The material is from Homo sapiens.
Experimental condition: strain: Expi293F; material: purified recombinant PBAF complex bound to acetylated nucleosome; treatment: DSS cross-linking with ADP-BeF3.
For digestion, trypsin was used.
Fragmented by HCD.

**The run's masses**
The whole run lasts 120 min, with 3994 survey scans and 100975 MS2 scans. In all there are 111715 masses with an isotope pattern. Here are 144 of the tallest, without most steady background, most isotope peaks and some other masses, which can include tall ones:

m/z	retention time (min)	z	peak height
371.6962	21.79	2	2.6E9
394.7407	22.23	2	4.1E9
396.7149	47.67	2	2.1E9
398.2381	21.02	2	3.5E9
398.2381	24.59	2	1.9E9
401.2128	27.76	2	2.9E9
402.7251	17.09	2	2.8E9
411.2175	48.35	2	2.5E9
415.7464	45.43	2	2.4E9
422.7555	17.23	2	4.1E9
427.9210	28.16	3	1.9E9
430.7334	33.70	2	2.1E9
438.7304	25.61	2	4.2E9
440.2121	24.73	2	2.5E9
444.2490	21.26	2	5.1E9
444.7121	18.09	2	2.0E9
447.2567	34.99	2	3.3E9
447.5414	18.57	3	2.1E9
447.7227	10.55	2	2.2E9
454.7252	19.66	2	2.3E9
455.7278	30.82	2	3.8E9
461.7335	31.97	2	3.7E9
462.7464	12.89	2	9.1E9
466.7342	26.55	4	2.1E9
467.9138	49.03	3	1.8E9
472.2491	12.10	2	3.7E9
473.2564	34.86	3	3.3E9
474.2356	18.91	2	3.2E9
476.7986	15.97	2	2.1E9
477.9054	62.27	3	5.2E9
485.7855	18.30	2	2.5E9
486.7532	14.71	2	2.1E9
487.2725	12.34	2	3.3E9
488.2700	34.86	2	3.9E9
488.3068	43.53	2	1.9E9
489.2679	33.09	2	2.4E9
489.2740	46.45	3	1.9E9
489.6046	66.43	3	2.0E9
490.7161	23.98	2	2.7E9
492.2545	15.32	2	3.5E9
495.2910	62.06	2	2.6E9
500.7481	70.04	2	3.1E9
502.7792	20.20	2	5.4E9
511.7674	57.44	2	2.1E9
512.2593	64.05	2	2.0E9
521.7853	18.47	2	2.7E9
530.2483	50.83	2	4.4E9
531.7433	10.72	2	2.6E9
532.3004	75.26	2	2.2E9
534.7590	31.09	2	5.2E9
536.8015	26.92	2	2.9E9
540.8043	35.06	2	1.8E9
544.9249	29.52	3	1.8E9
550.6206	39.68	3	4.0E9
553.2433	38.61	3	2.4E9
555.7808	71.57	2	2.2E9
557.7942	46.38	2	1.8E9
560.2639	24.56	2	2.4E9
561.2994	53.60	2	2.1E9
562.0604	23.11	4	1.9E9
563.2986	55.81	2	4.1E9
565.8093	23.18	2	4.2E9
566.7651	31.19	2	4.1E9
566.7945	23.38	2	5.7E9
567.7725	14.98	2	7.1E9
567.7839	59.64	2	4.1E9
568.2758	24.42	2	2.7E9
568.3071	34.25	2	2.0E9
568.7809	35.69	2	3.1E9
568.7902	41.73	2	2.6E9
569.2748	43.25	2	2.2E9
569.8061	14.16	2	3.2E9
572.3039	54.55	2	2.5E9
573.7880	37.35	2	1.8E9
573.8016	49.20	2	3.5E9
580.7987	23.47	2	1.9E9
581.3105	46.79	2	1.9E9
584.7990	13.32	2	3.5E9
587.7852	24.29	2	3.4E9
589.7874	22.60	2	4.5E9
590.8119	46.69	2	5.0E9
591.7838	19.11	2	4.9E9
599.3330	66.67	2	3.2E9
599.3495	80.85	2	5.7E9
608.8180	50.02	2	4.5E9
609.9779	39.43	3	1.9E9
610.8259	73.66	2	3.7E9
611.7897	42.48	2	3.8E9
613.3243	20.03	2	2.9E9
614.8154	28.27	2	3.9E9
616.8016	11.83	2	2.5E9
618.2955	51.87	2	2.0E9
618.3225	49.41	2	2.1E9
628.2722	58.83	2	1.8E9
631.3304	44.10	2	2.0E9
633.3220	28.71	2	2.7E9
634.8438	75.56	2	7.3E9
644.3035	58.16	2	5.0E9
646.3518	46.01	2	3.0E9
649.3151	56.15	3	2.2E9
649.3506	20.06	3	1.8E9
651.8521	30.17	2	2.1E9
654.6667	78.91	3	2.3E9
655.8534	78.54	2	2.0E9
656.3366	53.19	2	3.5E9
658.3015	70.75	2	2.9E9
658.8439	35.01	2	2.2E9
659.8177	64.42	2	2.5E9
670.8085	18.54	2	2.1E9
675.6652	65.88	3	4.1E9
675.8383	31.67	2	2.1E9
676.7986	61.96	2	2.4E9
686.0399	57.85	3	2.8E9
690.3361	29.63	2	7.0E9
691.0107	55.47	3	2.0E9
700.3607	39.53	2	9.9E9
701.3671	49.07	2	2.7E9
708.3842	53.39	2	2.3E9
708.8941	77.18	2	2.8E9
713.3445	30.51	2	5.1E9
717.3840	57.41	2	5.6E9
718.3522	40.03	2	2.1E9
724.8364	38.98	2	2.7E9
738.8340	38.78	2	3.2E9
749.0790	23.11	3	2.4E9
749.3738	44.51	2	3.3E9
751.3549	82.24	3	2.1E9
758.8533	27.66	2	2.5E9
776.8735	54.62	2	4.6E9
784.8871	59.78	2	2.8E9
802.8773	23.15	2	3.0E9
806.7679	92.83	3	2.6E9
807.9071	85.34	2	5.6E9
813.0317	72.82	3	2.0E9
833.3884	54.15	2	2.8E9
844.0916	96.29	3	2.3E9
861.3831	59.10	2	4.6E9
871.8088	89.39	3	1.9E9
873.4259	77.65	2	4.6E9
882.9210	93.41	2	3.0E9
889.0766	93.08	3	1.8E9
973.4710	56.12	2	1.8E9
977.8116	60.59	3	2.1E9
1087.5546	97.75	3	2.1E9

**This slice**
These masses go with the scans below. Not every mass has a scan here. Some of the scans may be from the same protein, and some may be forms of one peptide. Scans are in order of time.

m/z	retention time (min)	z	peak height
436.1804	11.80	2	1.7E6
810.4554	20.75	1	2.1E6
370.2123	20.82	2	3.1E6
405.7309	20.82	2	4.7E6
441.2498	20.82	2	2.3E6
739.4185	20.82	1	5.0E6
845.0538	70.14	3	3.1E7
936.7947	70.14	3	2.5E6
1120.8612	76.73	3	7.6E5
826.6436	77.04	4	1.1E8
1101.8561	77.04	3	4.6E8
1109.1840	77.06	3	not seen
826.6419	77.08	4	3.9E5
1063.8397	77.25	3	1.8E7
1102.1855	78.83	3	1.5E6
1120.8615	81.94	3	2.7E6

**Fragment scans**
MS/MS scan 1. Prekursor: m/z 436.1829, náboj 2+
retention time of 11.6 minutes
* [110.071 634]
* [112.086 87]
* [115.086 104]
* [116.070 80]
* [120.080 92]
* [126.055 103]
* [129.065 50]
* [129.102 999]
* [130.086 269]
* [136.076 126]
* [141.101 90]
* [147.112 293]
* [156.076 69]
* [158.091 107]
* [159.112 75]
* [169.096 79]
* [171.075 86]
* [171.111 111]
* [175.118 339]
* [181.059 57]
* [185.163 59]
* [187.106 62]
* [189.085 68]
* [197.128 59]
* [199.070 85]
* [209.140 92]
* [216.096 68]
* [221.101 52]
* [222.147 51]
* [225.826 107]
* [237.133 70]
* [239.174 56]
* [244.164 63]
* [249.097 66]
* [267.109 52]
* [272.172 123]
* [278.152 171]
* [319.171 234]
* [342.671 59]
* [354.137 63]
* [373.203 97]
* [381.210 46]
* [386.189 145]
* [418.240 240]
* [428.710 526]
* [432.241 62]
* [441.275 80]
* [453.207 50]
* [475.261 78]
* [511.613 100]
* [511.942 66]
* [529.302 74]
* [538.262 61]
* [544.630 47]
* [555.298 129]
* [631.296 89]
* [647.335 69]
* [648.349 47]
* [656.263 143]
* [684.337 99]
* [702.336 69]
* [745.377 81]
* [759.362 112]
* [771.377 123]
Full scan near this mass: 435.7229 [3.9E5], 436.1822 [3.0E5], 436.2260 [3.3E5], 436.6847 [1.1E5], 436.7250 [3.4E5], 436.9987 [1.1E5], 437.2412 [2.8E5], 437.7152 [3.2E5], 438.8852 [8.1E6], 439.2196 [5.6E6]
Top hit: unknown

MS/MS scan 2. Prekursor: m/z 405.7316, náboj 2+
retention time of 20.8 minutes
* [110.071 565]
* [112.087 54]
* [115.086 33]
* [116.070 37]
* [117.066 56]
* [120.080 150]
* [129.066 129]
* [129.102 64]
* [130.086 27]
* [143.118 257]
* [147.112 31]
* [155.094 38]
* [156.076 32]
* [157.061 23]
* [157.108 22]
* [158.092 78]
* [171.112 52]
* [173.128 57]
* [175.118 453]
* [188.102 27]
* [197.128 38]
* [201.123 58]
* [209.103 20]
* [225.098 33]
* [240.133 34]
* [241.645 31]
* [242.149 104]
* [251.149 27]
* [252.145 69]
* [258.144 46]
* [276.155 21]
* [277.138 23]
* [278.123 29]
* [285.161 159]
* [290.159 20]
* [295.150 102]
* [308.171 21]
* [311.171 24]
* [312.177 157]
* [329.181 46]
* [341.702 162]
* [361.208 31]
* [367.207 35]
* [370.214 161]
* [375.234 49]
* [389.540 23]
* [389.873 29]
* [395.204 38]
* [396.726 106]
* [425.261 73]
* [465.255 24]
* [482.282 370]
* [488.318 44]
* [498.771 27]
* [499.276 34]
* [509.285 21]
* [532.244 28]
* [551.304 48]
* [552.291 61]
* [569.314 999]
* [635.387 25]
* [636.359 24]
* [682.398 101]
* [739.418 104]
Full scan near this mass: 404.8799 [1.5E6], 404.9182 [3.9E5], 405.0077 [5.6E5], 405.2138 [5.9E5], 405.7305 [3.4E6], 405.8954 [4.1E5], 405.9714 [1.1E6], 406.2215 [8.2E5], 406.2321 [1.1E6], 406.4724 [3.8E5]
Top hit: AGLSGLHR
Probability: 0.99
Also possible: -
Peak assignments: immonium H 110.07, immonium R-NH3 112.09, b2 129.07, int. GL-CO 143.12, y1-H2O 157.11, y1-NH3 158.09, int. GL 171.11, int. LS-CO 173.13, y1 175.12, int. LS 201.12, int. GLS-H2O 240.13, y4++ 241.65, b3 242.15, int. LH 251.15, int. GLS 258.14, y5-H2O++ 276.16, y5++ 285.16, y2-NH3 295.15, int. GLH 308.17, b4-H2O 311.17, y2 312.18, b4 329.18, y6++ 341.70, y7-H2O++ 361.21, y7++ 370.21, int. SGLH 395.20, precursor-H2O++ 396.73, y3 425.26, y4-NH3 465.26, y4 482.28, y5-H2O 551.30, y5-NH3 552.29, y5 569.31, y6 682.40, y7 739.42

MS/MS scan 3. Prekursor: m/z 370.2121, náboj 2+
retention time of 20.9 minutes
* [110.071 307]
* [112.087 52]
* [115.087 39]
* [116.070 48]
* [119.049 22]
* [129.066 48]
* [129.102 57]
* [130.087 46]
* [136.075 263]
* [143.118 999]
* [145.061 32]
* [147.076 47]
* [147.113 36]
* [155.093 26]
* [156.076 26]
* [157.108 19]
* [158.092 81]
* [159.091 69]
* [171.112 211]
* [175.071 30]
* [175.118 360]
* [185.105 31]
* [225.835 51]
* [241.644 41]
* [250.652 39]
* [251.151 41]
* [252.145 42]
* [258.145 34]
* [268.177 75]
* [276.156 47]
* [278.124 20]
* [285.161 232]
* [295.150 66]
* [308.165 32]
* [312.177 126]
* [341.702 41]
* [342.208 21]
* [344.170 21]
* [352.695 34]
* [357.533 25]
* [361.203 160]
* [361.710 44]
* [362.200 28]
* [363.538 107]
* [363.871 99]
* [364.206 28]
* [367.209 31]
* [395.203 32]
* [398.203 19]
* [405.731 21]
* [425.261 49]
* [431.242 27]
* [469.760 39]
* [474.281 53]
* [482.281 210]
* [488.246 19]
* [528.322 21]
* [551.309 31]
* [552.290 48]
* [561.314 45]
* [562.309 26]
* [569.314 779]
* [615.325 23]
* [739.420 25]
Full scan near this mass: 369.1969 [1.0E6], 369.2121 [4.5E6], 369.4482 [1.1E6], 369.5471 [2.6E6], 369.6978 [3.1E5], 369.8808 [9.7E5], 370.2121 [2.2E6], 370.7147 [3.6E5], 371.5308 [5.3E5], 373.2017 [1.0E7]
Against scan 2, the neutral mass is about 71.04 Da lighter. The two peak together, so the shorter may have broken off the longer in the ion source. The peaks in common include scan 2's y1, y2, y3, y4, y4++, y5, y5++ and y6++. Moved by the same mass: that scan's b3 to 171.11 (b2 here), b4 to 258.15 (b3 here).
Top hit: GLSGLHR
Probability: 0.99
Also possible: -
Peak assignments: immonium H 110.07, immonium R-NH3 112.09, a2 143.12, int. SG 145.06, y1-H2O 157.11, y1-NH3 158.09, b2 171.11, y1 175.12, y4++ 241.64, int. LH 251.15, b3 258.15, y5-H2O++ 276.16, y5++ 285.16, y2-NH3 295.15, y2 312.18, y6++ 341.70, int. SGLH 395.20, y3 425.26, y4 482.28, y5-NH3 552.29, y5 569.31, precursor 739.42

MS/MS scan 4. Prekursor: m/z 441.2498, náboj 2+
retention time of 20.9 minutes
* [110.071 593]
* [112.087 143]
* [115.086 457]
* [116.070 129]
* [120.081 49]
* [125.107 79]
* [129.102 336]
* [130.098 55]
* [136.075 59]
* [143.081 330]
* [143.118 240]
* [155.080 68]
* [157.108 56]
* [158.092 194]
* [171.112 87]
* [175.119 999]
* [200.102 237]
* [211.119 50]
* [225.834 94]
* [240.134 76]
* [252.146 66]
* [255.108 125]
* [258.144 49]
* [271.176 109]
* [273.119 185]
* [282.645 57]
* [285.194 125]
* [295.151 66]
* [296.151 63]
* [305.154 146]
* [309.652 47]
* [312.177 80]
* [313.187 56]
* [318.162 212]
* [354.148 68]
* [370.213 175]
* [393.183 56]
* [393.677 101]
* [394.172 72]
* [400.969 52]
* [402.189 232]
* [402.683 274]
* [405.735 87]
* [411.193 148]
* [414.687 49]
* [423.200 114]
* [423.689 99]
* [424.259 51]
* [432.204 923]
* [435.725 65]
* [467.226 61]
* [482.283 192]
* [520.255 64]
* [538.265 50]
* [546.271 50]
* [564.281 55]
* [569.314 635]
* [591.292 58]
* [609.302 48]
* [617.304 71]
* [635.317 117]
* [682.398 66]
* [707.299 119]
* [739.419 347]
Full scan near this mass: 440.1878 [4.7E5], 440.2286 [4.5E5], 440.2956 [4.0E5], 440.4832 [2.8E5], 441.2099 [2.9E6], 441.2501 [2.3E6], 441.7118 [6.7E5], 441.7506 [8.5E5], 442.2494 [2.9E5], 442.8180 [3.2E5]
Against scan 2, this peptide measures about 71.04 Da heavier. The two peak together, so the shorter may have broken off the longer in the ion source. Shared peaks include that scan's y1, y2, y4, y5, y6, y7 and y7++. Moved by the same mass: that scan's b2 to 200.10 (b3 here), b3 to 313.19 (b4 here).
Top hit: AAGLSGLHR
Probability: 0.99
Also possible: -
Peak assignments: immonium H 110.07, immonium R-NH3 112.09, a2 115.09, b2 143.08, int. GL-CO 143.12, y1-H2O 157.11, y1-NH3 158.09, int. GL 171.11, y1 175.12, b3 200.10, int. GLS-H2O 240.13, int. GLS 258.14, a4 285.19, y2-NH3 295.15, y2 312.18, b4 313.19, y7++ 370.21, y8++ 405.74, y4 482.28, y5 569.31, y6 682.40, y7 739.42

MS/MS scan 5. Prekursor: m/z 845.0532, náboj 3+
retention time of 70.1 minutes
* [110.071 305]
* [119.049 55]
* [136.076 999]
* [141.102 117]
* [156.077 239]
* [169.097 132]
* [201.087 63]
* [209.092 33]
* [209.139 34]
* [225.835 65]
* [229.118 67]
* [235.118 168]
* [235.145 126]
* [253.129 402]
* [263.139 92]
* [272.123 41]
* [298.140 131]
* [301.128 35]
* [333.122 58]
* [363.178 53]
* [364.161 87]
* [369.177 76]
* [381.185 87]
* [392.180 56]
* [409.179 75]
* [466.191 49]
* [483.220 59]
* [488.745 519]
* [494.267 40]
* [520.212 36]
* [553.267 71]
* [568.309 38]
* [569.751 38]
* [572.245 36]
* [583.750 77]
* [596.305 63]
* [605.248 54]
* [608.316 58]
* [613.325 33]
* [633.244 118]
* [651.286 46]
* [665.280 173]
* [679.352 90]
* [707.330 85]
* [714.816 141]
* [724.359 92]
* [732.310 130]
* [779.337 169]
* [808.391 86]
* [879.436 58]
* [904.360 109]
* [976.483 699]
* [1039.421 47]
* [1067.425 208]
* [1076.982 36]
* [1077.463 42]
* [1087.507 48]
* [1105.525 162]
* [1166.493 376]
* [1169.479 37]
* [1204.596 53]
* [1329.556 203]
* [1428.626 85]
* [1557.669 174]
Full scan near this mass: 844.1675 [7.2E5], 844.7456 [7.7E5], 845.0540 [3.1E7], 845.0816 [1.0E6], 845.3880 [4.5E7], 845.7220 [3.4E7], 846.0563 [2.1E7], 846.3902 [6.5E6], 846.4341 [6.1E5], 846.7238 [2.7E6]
Top hit: NSMYHVGDYVYVEPAEANLQPH
Probability: 0.99
Also possible: -
Peak assignments: immonium H 110.07, immonium Y 136.08, int. PA-CO 141.10, y1 156.08, int. PA 169.10, int. AE 201.09, int. VE 229.12, y2-H2O 235.12, int. YV-CO 235.15, y2 253.13, int. YV 263.14, int. VGD 272.12, int. EPA 298.14, int. YH 301.13, b3 333.12, y3-H2O 363.18, y3-NH3 364.16, int. PAEA 369.18, y3 381.19, int. YVE 392.18, int. PAEAN 483.22, y9++ 488.75, y4 494.27, y10++ 553.27, b10++ 583.75, int. PAEANL 596.31, a5 605.25, y5 608.32, b5 633.24, b11++ 665.28, y6 679.35, b12++ 714.82, b6 732.31, b13++ 779.34, y7 808.39, y8 879.44, b8 904.36, y9 976.48, b9 1067.43, b19++ 1076.98, y10-H2O 1087.51, y10 1105.53, b10 1166.49, y11 1204.60, b11 1329.56, b12 1428.63, b13 1557.67

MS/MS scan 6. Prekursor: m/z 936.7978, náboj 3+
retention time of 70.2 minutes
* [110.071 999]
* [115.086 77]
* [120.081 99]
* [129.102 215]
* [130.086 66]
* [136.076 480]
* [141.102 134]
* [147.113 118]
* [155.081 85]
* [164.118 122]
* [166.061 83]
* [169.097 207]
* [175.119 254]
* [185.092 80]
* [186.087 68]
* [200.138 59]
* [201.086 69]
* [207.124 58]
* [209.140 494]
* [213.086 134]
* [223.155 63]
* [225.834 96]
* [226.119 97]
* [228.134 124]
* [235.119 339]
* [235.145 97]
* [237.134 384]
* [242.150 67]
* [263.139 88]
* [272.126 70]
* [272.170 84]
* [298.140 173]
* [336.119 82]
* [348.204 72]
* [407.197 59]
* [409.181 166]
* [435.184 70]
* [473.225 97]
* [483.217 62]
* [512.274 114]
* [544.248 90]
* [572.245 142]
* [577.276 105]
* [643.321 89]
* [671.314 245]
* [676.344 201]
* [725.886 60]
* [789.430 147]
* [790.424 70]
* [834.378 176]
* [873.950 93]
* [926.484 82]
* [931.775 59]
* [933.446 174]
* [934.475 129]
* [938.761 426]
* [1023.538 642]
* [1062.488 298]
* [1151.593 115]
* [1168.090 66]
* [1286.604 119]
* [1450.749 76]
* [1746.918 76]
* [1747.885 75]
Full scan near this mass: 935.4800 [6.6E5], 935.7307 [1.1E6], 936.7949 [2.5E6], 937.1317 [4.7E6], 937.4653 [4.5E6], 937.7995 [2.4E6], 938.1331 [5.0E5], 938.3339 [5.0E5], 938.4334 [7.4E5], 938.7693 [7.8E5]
Top hit: HVGDYVYVEPAEANLQPHIVC(+57.02)IER
Probability: 0.99
Also possible: -
Peak assignments: immonium H 110.07, immonium Y 136.08, int. PA-CO 141.10, int. PA 169.10, y1 175.12, int. AN 186.09, int. NL-CO 200.14, int. AE 201.09, int. PH-CO 207.12, a2 209.14, int. QP 226.12, int. NL 228.13, int. PH 235.12, int. YV-CO 235.15, b2 237.13, int. LQ 242.15, int. YV 263.14, int. VGD 272.13, int. EPA 298.14, int. GDY 336.12, int. PHI 348.20, b4 409.18, int. VGDY 435.18, int. PAEAN 483.22, y8++ 512.27, a5 544.25, b5 572.25, y4 577.28, a6 643.32, b6 671.31, y5 676.34, y6 789.43, b7 834.38, y15++ 873.95, y7 926.48, b8 933.45, y8 1023.54, b9 1062.49, y9 1151.59

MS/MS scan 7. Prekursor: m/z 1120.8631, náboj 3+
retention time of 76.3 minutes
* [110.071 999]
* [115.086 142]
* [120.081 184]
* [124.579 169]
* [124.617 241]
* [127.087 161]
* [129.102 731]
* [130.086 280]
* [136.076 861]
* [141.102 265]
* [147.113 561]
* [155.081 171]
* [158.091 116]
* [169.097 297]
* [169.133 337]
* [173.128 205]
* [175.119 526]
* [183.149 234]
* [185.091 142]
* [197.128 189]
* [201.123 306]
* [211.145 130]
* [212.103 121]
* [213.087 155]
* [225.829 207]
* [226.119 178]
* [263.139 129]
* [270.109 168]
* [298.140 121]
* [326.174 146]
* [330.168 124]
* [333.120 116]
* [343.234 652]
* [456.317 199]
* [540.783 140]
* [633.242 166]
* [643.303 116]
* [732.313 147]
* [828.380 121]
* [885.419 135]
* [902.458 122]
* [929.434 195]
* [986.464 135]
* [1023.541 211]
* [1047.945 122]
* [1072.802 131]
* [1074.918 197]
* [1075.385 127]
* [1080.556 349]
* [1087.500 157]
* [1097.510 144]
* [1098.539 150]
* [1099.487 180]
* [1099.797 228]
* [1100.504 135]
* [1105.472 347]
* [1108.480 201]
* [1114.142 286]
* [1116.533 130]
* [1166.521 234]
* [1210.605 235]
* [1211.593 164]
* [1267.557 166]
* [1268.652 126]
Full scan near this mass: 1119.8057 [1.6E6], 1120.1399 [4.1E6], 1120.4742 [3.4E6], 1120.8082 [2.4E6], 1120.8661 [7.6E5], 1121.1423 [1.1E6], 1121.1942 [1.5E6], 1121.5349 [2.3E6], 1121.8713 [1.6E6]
Top hit: NSMYHVGDYVYVEPAEANLQPH(+57.02)IVC(+57.02)IER
Probability: 0.30
Also possible: NSMYHVGDYVYVEPAEANLQPHIVC(+57.02)IE(+57.02)R [0.10]
The site of the modification is ambiguous.
Peak assignments for the first candidate: immonium H 110.07, immonium Y 136.08, y1-NH3 158.09, y1 175.12, int. EPA 298.14, b3 333.12, y8++ 540.78, b5 633.24, b6 732.31, y15++ 902.46, y8 1080.56

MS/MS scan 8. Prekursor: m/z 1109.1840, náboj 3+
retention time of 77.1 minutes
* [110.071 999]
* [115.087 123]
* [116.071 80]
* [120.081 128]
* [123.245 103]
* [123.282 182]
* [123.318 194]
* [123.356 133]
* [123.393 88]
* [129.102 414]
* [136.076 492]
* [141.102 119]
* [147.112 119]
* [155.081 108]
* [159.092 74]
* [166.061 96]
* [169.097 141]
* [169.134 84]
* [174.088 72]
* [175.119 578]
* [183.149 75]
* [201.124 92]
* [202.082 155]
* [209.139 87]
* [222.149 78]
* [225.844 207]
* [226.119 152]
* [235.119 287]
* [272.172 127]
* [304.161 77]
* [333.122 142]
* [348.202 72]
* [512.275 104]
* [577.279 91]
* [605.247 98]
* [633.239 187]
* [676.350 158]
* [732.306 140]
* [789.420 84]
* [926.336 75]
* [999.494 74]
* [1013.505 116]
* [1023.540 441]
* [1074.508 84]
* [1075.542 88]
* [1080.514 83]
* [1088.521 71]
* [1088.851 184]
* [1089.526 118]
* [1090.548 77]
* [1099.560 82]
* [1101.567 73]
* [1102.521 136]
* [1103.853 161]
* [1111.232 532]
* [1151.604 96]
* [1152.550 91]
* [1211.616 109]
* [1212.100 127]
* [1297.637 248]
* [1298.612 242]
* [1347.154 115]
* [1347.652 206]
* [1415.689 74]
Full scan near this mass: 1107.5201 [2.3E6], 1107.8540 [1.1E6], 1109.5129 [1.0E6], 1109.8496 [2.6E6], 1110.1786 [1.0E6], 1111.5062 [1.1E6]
Against scan 6, the neutral mass is about 517.16 Da heavier. Shared peaks include that scan's y1, y4, y5, y6, y8, y8++ and y9.
Top hit: NSMYHVGDYVYVEPAEANLQPHIVC(+57.02)IER with a sodium ion in place of a proton (+21.982 Da) (unlocalised)
Probability: 0.90
Also possible: -
Peak assignments: immonium H 110.07, immonium Y 136.08, int. PA-CO 141.10, int. PA 169.10, a2 174.09, y1 175.12, b2 202.08, int. QP 226.12, int. PH 235.12, y2 304.16, b3 333.12, int. PHI 348.20, y8++ 512.28, y4 577.28, a5 605.25, b5 633.24, y5 676.35, b6 732.31, y6 789.42, y8 1023.54, y18++ 1080.51, y9 1151.60, y20++ 1211.62, y22++ 1297.64, y23++ 1347.15, y23++ 13C 1347.65, y24++ 1415.69

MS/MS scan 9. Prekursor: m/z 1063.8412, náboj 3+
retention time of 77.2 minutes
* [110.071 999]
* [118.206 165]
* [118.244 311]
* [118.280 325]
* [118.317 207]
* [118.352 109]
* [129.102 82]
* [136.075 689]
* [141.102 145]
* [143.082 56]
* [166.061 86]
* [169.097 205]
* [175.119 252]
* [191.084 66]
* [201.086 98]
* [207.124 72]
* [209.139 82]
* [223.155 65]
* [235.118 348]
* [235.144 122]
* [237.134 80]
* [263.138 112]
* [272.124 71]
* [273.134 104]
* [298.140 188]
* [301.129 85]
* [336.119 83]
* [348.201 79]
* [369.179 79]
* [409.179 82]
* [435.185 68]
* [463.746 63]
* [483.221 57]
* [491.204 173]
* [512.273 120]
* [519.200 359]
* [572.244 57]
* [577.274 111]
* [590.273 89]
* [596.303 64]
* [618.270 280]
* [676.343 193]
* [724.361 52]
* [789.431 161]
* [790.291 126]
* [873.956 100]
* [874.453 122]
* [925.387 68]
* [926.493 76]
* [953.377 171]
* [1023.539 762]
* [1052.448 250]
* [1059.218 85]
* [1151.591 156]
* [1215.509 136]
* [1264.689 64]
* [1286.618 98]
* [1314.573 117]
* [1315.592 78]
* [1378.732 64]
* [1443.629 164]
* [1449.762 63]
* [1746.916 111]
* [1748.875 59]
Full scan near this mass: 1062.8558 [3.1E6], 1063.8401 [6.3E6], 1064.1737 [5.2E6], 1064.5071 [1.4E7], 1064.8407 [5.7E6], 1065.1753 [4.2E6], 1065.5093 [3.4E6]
Against scan 6, this peptide measures about 381.13 Da heavier. The peaks in common include that scan's y4, y5, y6, y7, y8, y8++, y9 and y15++. Shifted by that mass: that scan's b2 to 618.27 (b5 here), b5 to 953.38 (b8 here), b6 to 1052.45 (b9 here), b7 to 1215.51 (b10 here), b8 to 1314.57 (b11 here).
Top hit: SMYHVGDYVYVEPAEANLQPHIVC(+57.02)IER
Probability: 0.99
Also possible: -
Peak assignments: immonium H 110.07, immonium Y 136.08, int. PA-CO 141.10, int. PA 169.10, y1 175.12, a2 191.08, int. AE 201.09, int. PH-CO 207.12, int. HV-CO 209.14, int. PH 235.12, int. YV-CO 235.14, int. HV 237.13, int. YV 263.14, int. VGD 272.12, int. YH-CO 273.13, int. EPA 298.14, int. YH 301.13, int. GDY 336.12, int. PHI 348.20, int. PAEA 369.18, int. HVGD 409.18, int. VGDY 435.19, y7++ 463.75, int. PAEAN 483.22, a4 491.20, y8++ 512.27, b4 519.20, y4 577.27, a5 590.27, int. PAEANL 596.30, b5 618.27, y5 676.34, y6 789.43, y15++ 873.96, y15++ 13C 874.45, a8 925.39, y7 926.49, b8 953.38, y8 1023.54, b9 1052.45, y9 1151.59, b10 1215.51, y10 1264.69, y22++ 1286.62, b11 1314.57, y11 1378.73, b12 1443.63, y12 1449.76, y15 1746.92

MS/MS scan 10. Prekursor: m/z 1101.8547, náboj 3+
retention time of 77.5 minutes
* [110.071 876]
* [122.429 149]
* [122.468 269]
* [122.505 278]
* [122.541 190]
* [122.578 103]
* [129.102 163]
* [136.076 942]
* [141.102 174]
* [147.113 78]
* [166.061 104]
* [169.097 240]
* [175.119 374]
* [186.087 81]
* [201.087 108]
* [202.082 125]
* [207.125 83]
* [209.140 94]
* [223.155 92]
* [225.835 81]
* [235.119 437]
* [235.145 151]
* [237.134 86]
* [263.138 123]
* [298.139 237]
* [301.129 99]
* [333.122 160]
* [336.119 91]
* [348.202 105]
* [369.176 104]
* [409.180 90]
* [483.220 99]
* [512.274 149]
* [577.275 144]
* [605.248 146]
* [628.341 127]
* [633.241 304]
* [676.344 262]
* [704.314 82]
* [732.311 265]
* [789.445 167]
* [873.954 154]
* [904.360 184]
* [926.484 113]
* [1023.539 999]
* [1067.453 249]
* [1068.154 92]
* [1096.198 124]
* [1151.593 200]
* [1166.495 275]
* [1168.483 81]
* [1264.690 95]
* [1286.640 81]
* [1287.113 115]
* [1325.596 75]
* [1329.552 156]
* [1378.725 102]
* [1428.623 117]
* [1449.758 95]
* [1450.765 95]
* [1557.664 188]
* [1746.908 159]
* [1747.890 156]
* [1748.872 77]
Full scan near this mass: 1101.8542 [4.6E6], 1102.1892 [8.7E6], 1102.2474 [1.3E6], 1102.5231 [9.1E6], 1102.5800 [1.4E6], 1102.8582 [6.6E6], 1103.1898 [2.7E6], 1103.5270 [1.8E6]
Compared with scan 8, this peptide measures about 21.99 Da lighter. The peaks in common include scan 8's b5, b6, y1, y4, y5, y8, y8++ and y9. Shifted by that mass, divided by the ion's charge: that scan's y22++ to 1286.64.
Top hit: NSMYHVGDYVYVEPAEANLQPHIVC(+57.02)IER
Probability: 0.99
Also possible: -
Peak assignments: immonium H 110.07, immonium Y 136.08, int. PA-CO 141.10, int. PA 169.10, y1 175.12, int. AN 186.09, int. AE 201.09, b2 202.08, int. PH-CO 207.13, int. HV-CO 209.14, int. PH 235.12, int. YV-CO 235.15, int. HV 237.13, int. YV 263.14, int. EPA 298.14, int. YH 301.13, b3 333.12, int. GDY 336.12, int. PHI 348.20, int. PAEA 369.18, int. HVGD 409.18, int. PAEAN 483.22, y8++ 512.27, y4 577.28, a5 605.25, b5 633.24, y5 676.34, a6 704.31, b6 732.31, y15++ 873.95, b8 904.36, y7 926.48, y8 1023.54, y9 1151.59, b10 1166.50, y10 1264.69, y22++ 1286.64, b11 1329.55, y11 1378.73, b12 1428.62, y12 1449.76, y12 13C 1450.77, b13 1557.66, y15 1746.91

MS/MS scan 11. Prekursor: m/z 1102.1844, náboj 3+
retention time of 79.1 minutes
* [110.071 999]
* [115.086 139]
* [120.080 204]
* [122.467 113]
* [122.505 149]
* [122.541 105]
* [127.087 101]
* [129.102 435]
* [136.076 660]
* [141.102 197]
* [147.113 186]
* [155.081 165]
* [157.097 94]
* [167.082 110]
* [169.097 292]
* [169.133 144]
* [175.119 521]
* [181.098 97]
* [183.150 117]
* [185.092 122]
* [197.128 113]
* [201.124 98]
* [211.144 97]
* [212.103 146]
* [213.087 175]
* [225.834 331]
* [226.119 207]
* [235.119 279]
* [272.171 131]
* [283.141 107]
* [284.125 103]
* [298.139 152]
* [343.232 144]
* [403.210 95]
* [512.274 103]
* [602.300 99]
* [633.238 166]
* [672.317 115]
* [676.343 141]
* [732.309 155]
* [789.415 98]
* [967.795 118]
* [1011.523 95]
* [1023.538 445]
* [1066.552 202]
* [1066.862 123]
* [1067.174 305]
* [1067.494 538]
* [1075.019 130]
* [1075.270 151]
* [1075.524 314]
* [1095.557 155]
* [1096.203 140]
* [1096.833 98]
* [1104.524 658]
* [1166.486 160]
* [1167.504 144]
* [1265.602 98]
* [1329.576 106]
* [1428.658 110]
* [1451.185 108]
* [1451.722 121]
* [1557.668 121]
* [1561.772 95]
Top hit: NSMYHVGDYVYVEPAEANLQPHIVC(+57.02)IER at M+1
Probability: 0.40
Also possible: NSMYHVGDYVYVEPAEAN(+0.98)LQPHIVC(+57.02)IER [0.35]; NSMYHVGDYVYVEPAEANLQ(+0.98)PHIVC(+57.02)IER [0.10]
Peak assignments for the first candidate: immonium H 110.07, immonium Y 136.08, y1 175.12, int. EPA 298.14, y8++ 512.27, b5 633.24, y5 676.34, b6 732.31, y6 789.42, y8 1023.54, b10 1166.49, b11 1329.58, b13 1557.67, y13-NH3 1561.77

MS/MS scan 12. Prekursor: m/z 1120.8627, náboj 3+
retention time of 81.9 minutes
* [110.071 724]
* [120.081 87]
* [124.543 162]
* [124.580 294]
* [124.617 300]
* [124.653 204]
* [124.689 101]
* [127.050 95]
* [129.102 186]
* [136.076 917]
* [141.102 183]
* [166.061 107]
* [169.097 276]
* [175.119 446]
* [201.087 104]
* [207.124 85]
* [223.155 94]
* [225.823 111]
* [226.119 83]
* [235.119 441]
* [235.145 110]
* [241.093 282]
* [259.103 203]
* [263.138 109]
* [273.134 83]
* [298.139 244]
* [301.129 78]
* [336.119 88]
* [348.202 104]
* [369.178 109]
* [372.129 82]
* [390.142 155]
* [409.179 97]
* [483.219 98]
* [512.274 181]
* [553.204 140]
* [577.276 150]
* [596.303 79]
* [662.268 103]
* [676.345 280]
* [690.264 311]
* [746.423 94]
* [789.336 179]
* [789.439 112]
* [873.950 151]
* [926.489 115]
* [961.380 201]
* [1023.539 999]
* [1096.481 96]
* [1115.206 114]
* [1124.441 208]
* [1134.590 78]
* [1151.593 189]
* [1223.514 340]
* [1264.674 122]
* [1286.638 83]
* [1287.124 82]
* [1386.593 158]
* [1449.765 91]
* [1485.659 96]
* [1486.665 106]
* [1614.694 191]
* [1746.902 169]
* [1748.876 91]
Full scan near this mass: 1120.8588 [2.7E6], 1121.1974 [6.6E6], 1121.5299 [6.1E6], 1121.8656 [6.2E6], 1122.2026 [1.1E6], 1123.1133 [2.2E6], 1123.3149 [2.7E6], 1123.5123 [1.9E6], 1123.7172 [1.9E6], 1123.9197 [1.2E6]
Relative to scan 10, the neutral mass is about 57.02 Da heavier. The peaks in common include that scan's y8, y8++, y9, y10, y12, y15, y15++ and y22++. Shifted by that mass: scan 10's b2 to 259.10, b3 to 390.14, b5 to 690.26, b6 to 789.34, b8 to 961.38.
Top hit: (+57.02)-NSMYHVGDYVYVEPAEANLQPHIVC(+57.02)IER
Probability: 0.70
Also possible: -
Peak assignments: immonium H 110.07, immonium Y 136.08, int. PA-CO 141.10, int. PA 169.10, y1 175.12, int. AE 201.09, int. PH-CO 207.12, int. QP 226.12, int. PH 235.12, int. YV-CO 235.15, b2-H2O 241.09, b2 259.10, int. YV 263.14, int. YH-CO 273.13, int. EPA 298.14, int. YH 301.13, int. GDY 336.12, int. PHI 348.20, int. PAEA 369.18, b3-H2O 372.13, b3 390.14, int. PAEAN 483.22, y8++ 512.27, b4 553.20, y4 577.28, int. PAEANL 596.30, a5 662.27, y5 676.35, b5 690.26, b6 789.34, y6 789.44, y15++ 873.95, y7 926.49, b8 961.38, y8 1023.54, b19-H2O++ 1096.48, precursor-NH3+++ 1115.21, b9 1124.44, y9-NH3 1134.59, y9 1151.59, b10 1223.51, y10 1264.67, y22++ 1286.64, b11 1386.59, y12 1449.77, b12 1485.66, b12 13C 1486.67, b13 1614.69, y15 1746.90

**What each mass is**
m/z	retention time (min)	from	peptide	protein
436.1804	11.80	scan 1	unassigned	-
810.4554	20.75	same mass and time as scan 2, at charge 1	AGLSGLHR	PBRM1
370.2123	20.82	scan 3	GLSGLHR	PBRM1
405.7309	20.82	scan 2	AGLSGLHR	PBRM1
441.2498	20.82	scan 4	AAGLSGLHR	PBRM1
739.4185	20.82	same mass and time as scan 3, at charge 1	GLSGLHR	PBRM1
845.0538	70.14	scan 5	NSMYHVGDYVYVEPAEANLQPH	PBRM1
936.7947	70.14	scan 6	HVGDYVYVEPAEANLQPHIVC(+57.02)IER	PBRM1
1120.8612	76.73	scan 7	NSMYHVGDYVYVEPAEANLQPH(+57.02)IVC(+57.02)IER (only a guess)	PBRM1, if the peptide is right
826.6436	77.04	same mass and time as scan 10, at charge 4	NSMYHVGDYVYVEPAEANLQPHIVC(+57.02)IER	PBRM1
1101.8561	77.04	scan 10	NSMYHVGDYVYVEPAEANLQPHIVC(+57.02)IER	PBRM1
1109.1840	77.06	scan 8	NSMYHVGDYVYVEPAEANLQPHIVC(+57.02)IER with a sodium ion in place of a proton (+21.982 Da) (unlocalised)	PBRM1
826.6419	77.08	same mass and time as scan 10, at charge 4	NSMYHVGDYVYVEPAEANLQPHIVC(+57.02)IER	PBRM1
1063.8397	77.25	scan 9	SMYHVGDYVYVEPAEANLQPHIVC(+57.02)IER	PBRM1
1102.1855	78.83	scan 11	NSMYHVGDYVYVEPAEANLQPHIVC(+57.02)IER at M+1 (modification uncertain)	PBRM1
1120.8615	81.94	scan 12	(+57.02)-NSMYHVGDYVYVEPAEANLQPHIVC(+57.02)IER (uncertain)	PBRM1, if the peptide is right

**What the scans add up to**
- Scans 2, 3, 4, 5, 6, 8, 9, 10 and 11: 7 peptides of Protein polybromo-1 (PBRM1, Q86U86). These scans cover residues 937-945 and 955-982 of its 1689 residues. Scans 7 and 12 may belong here too.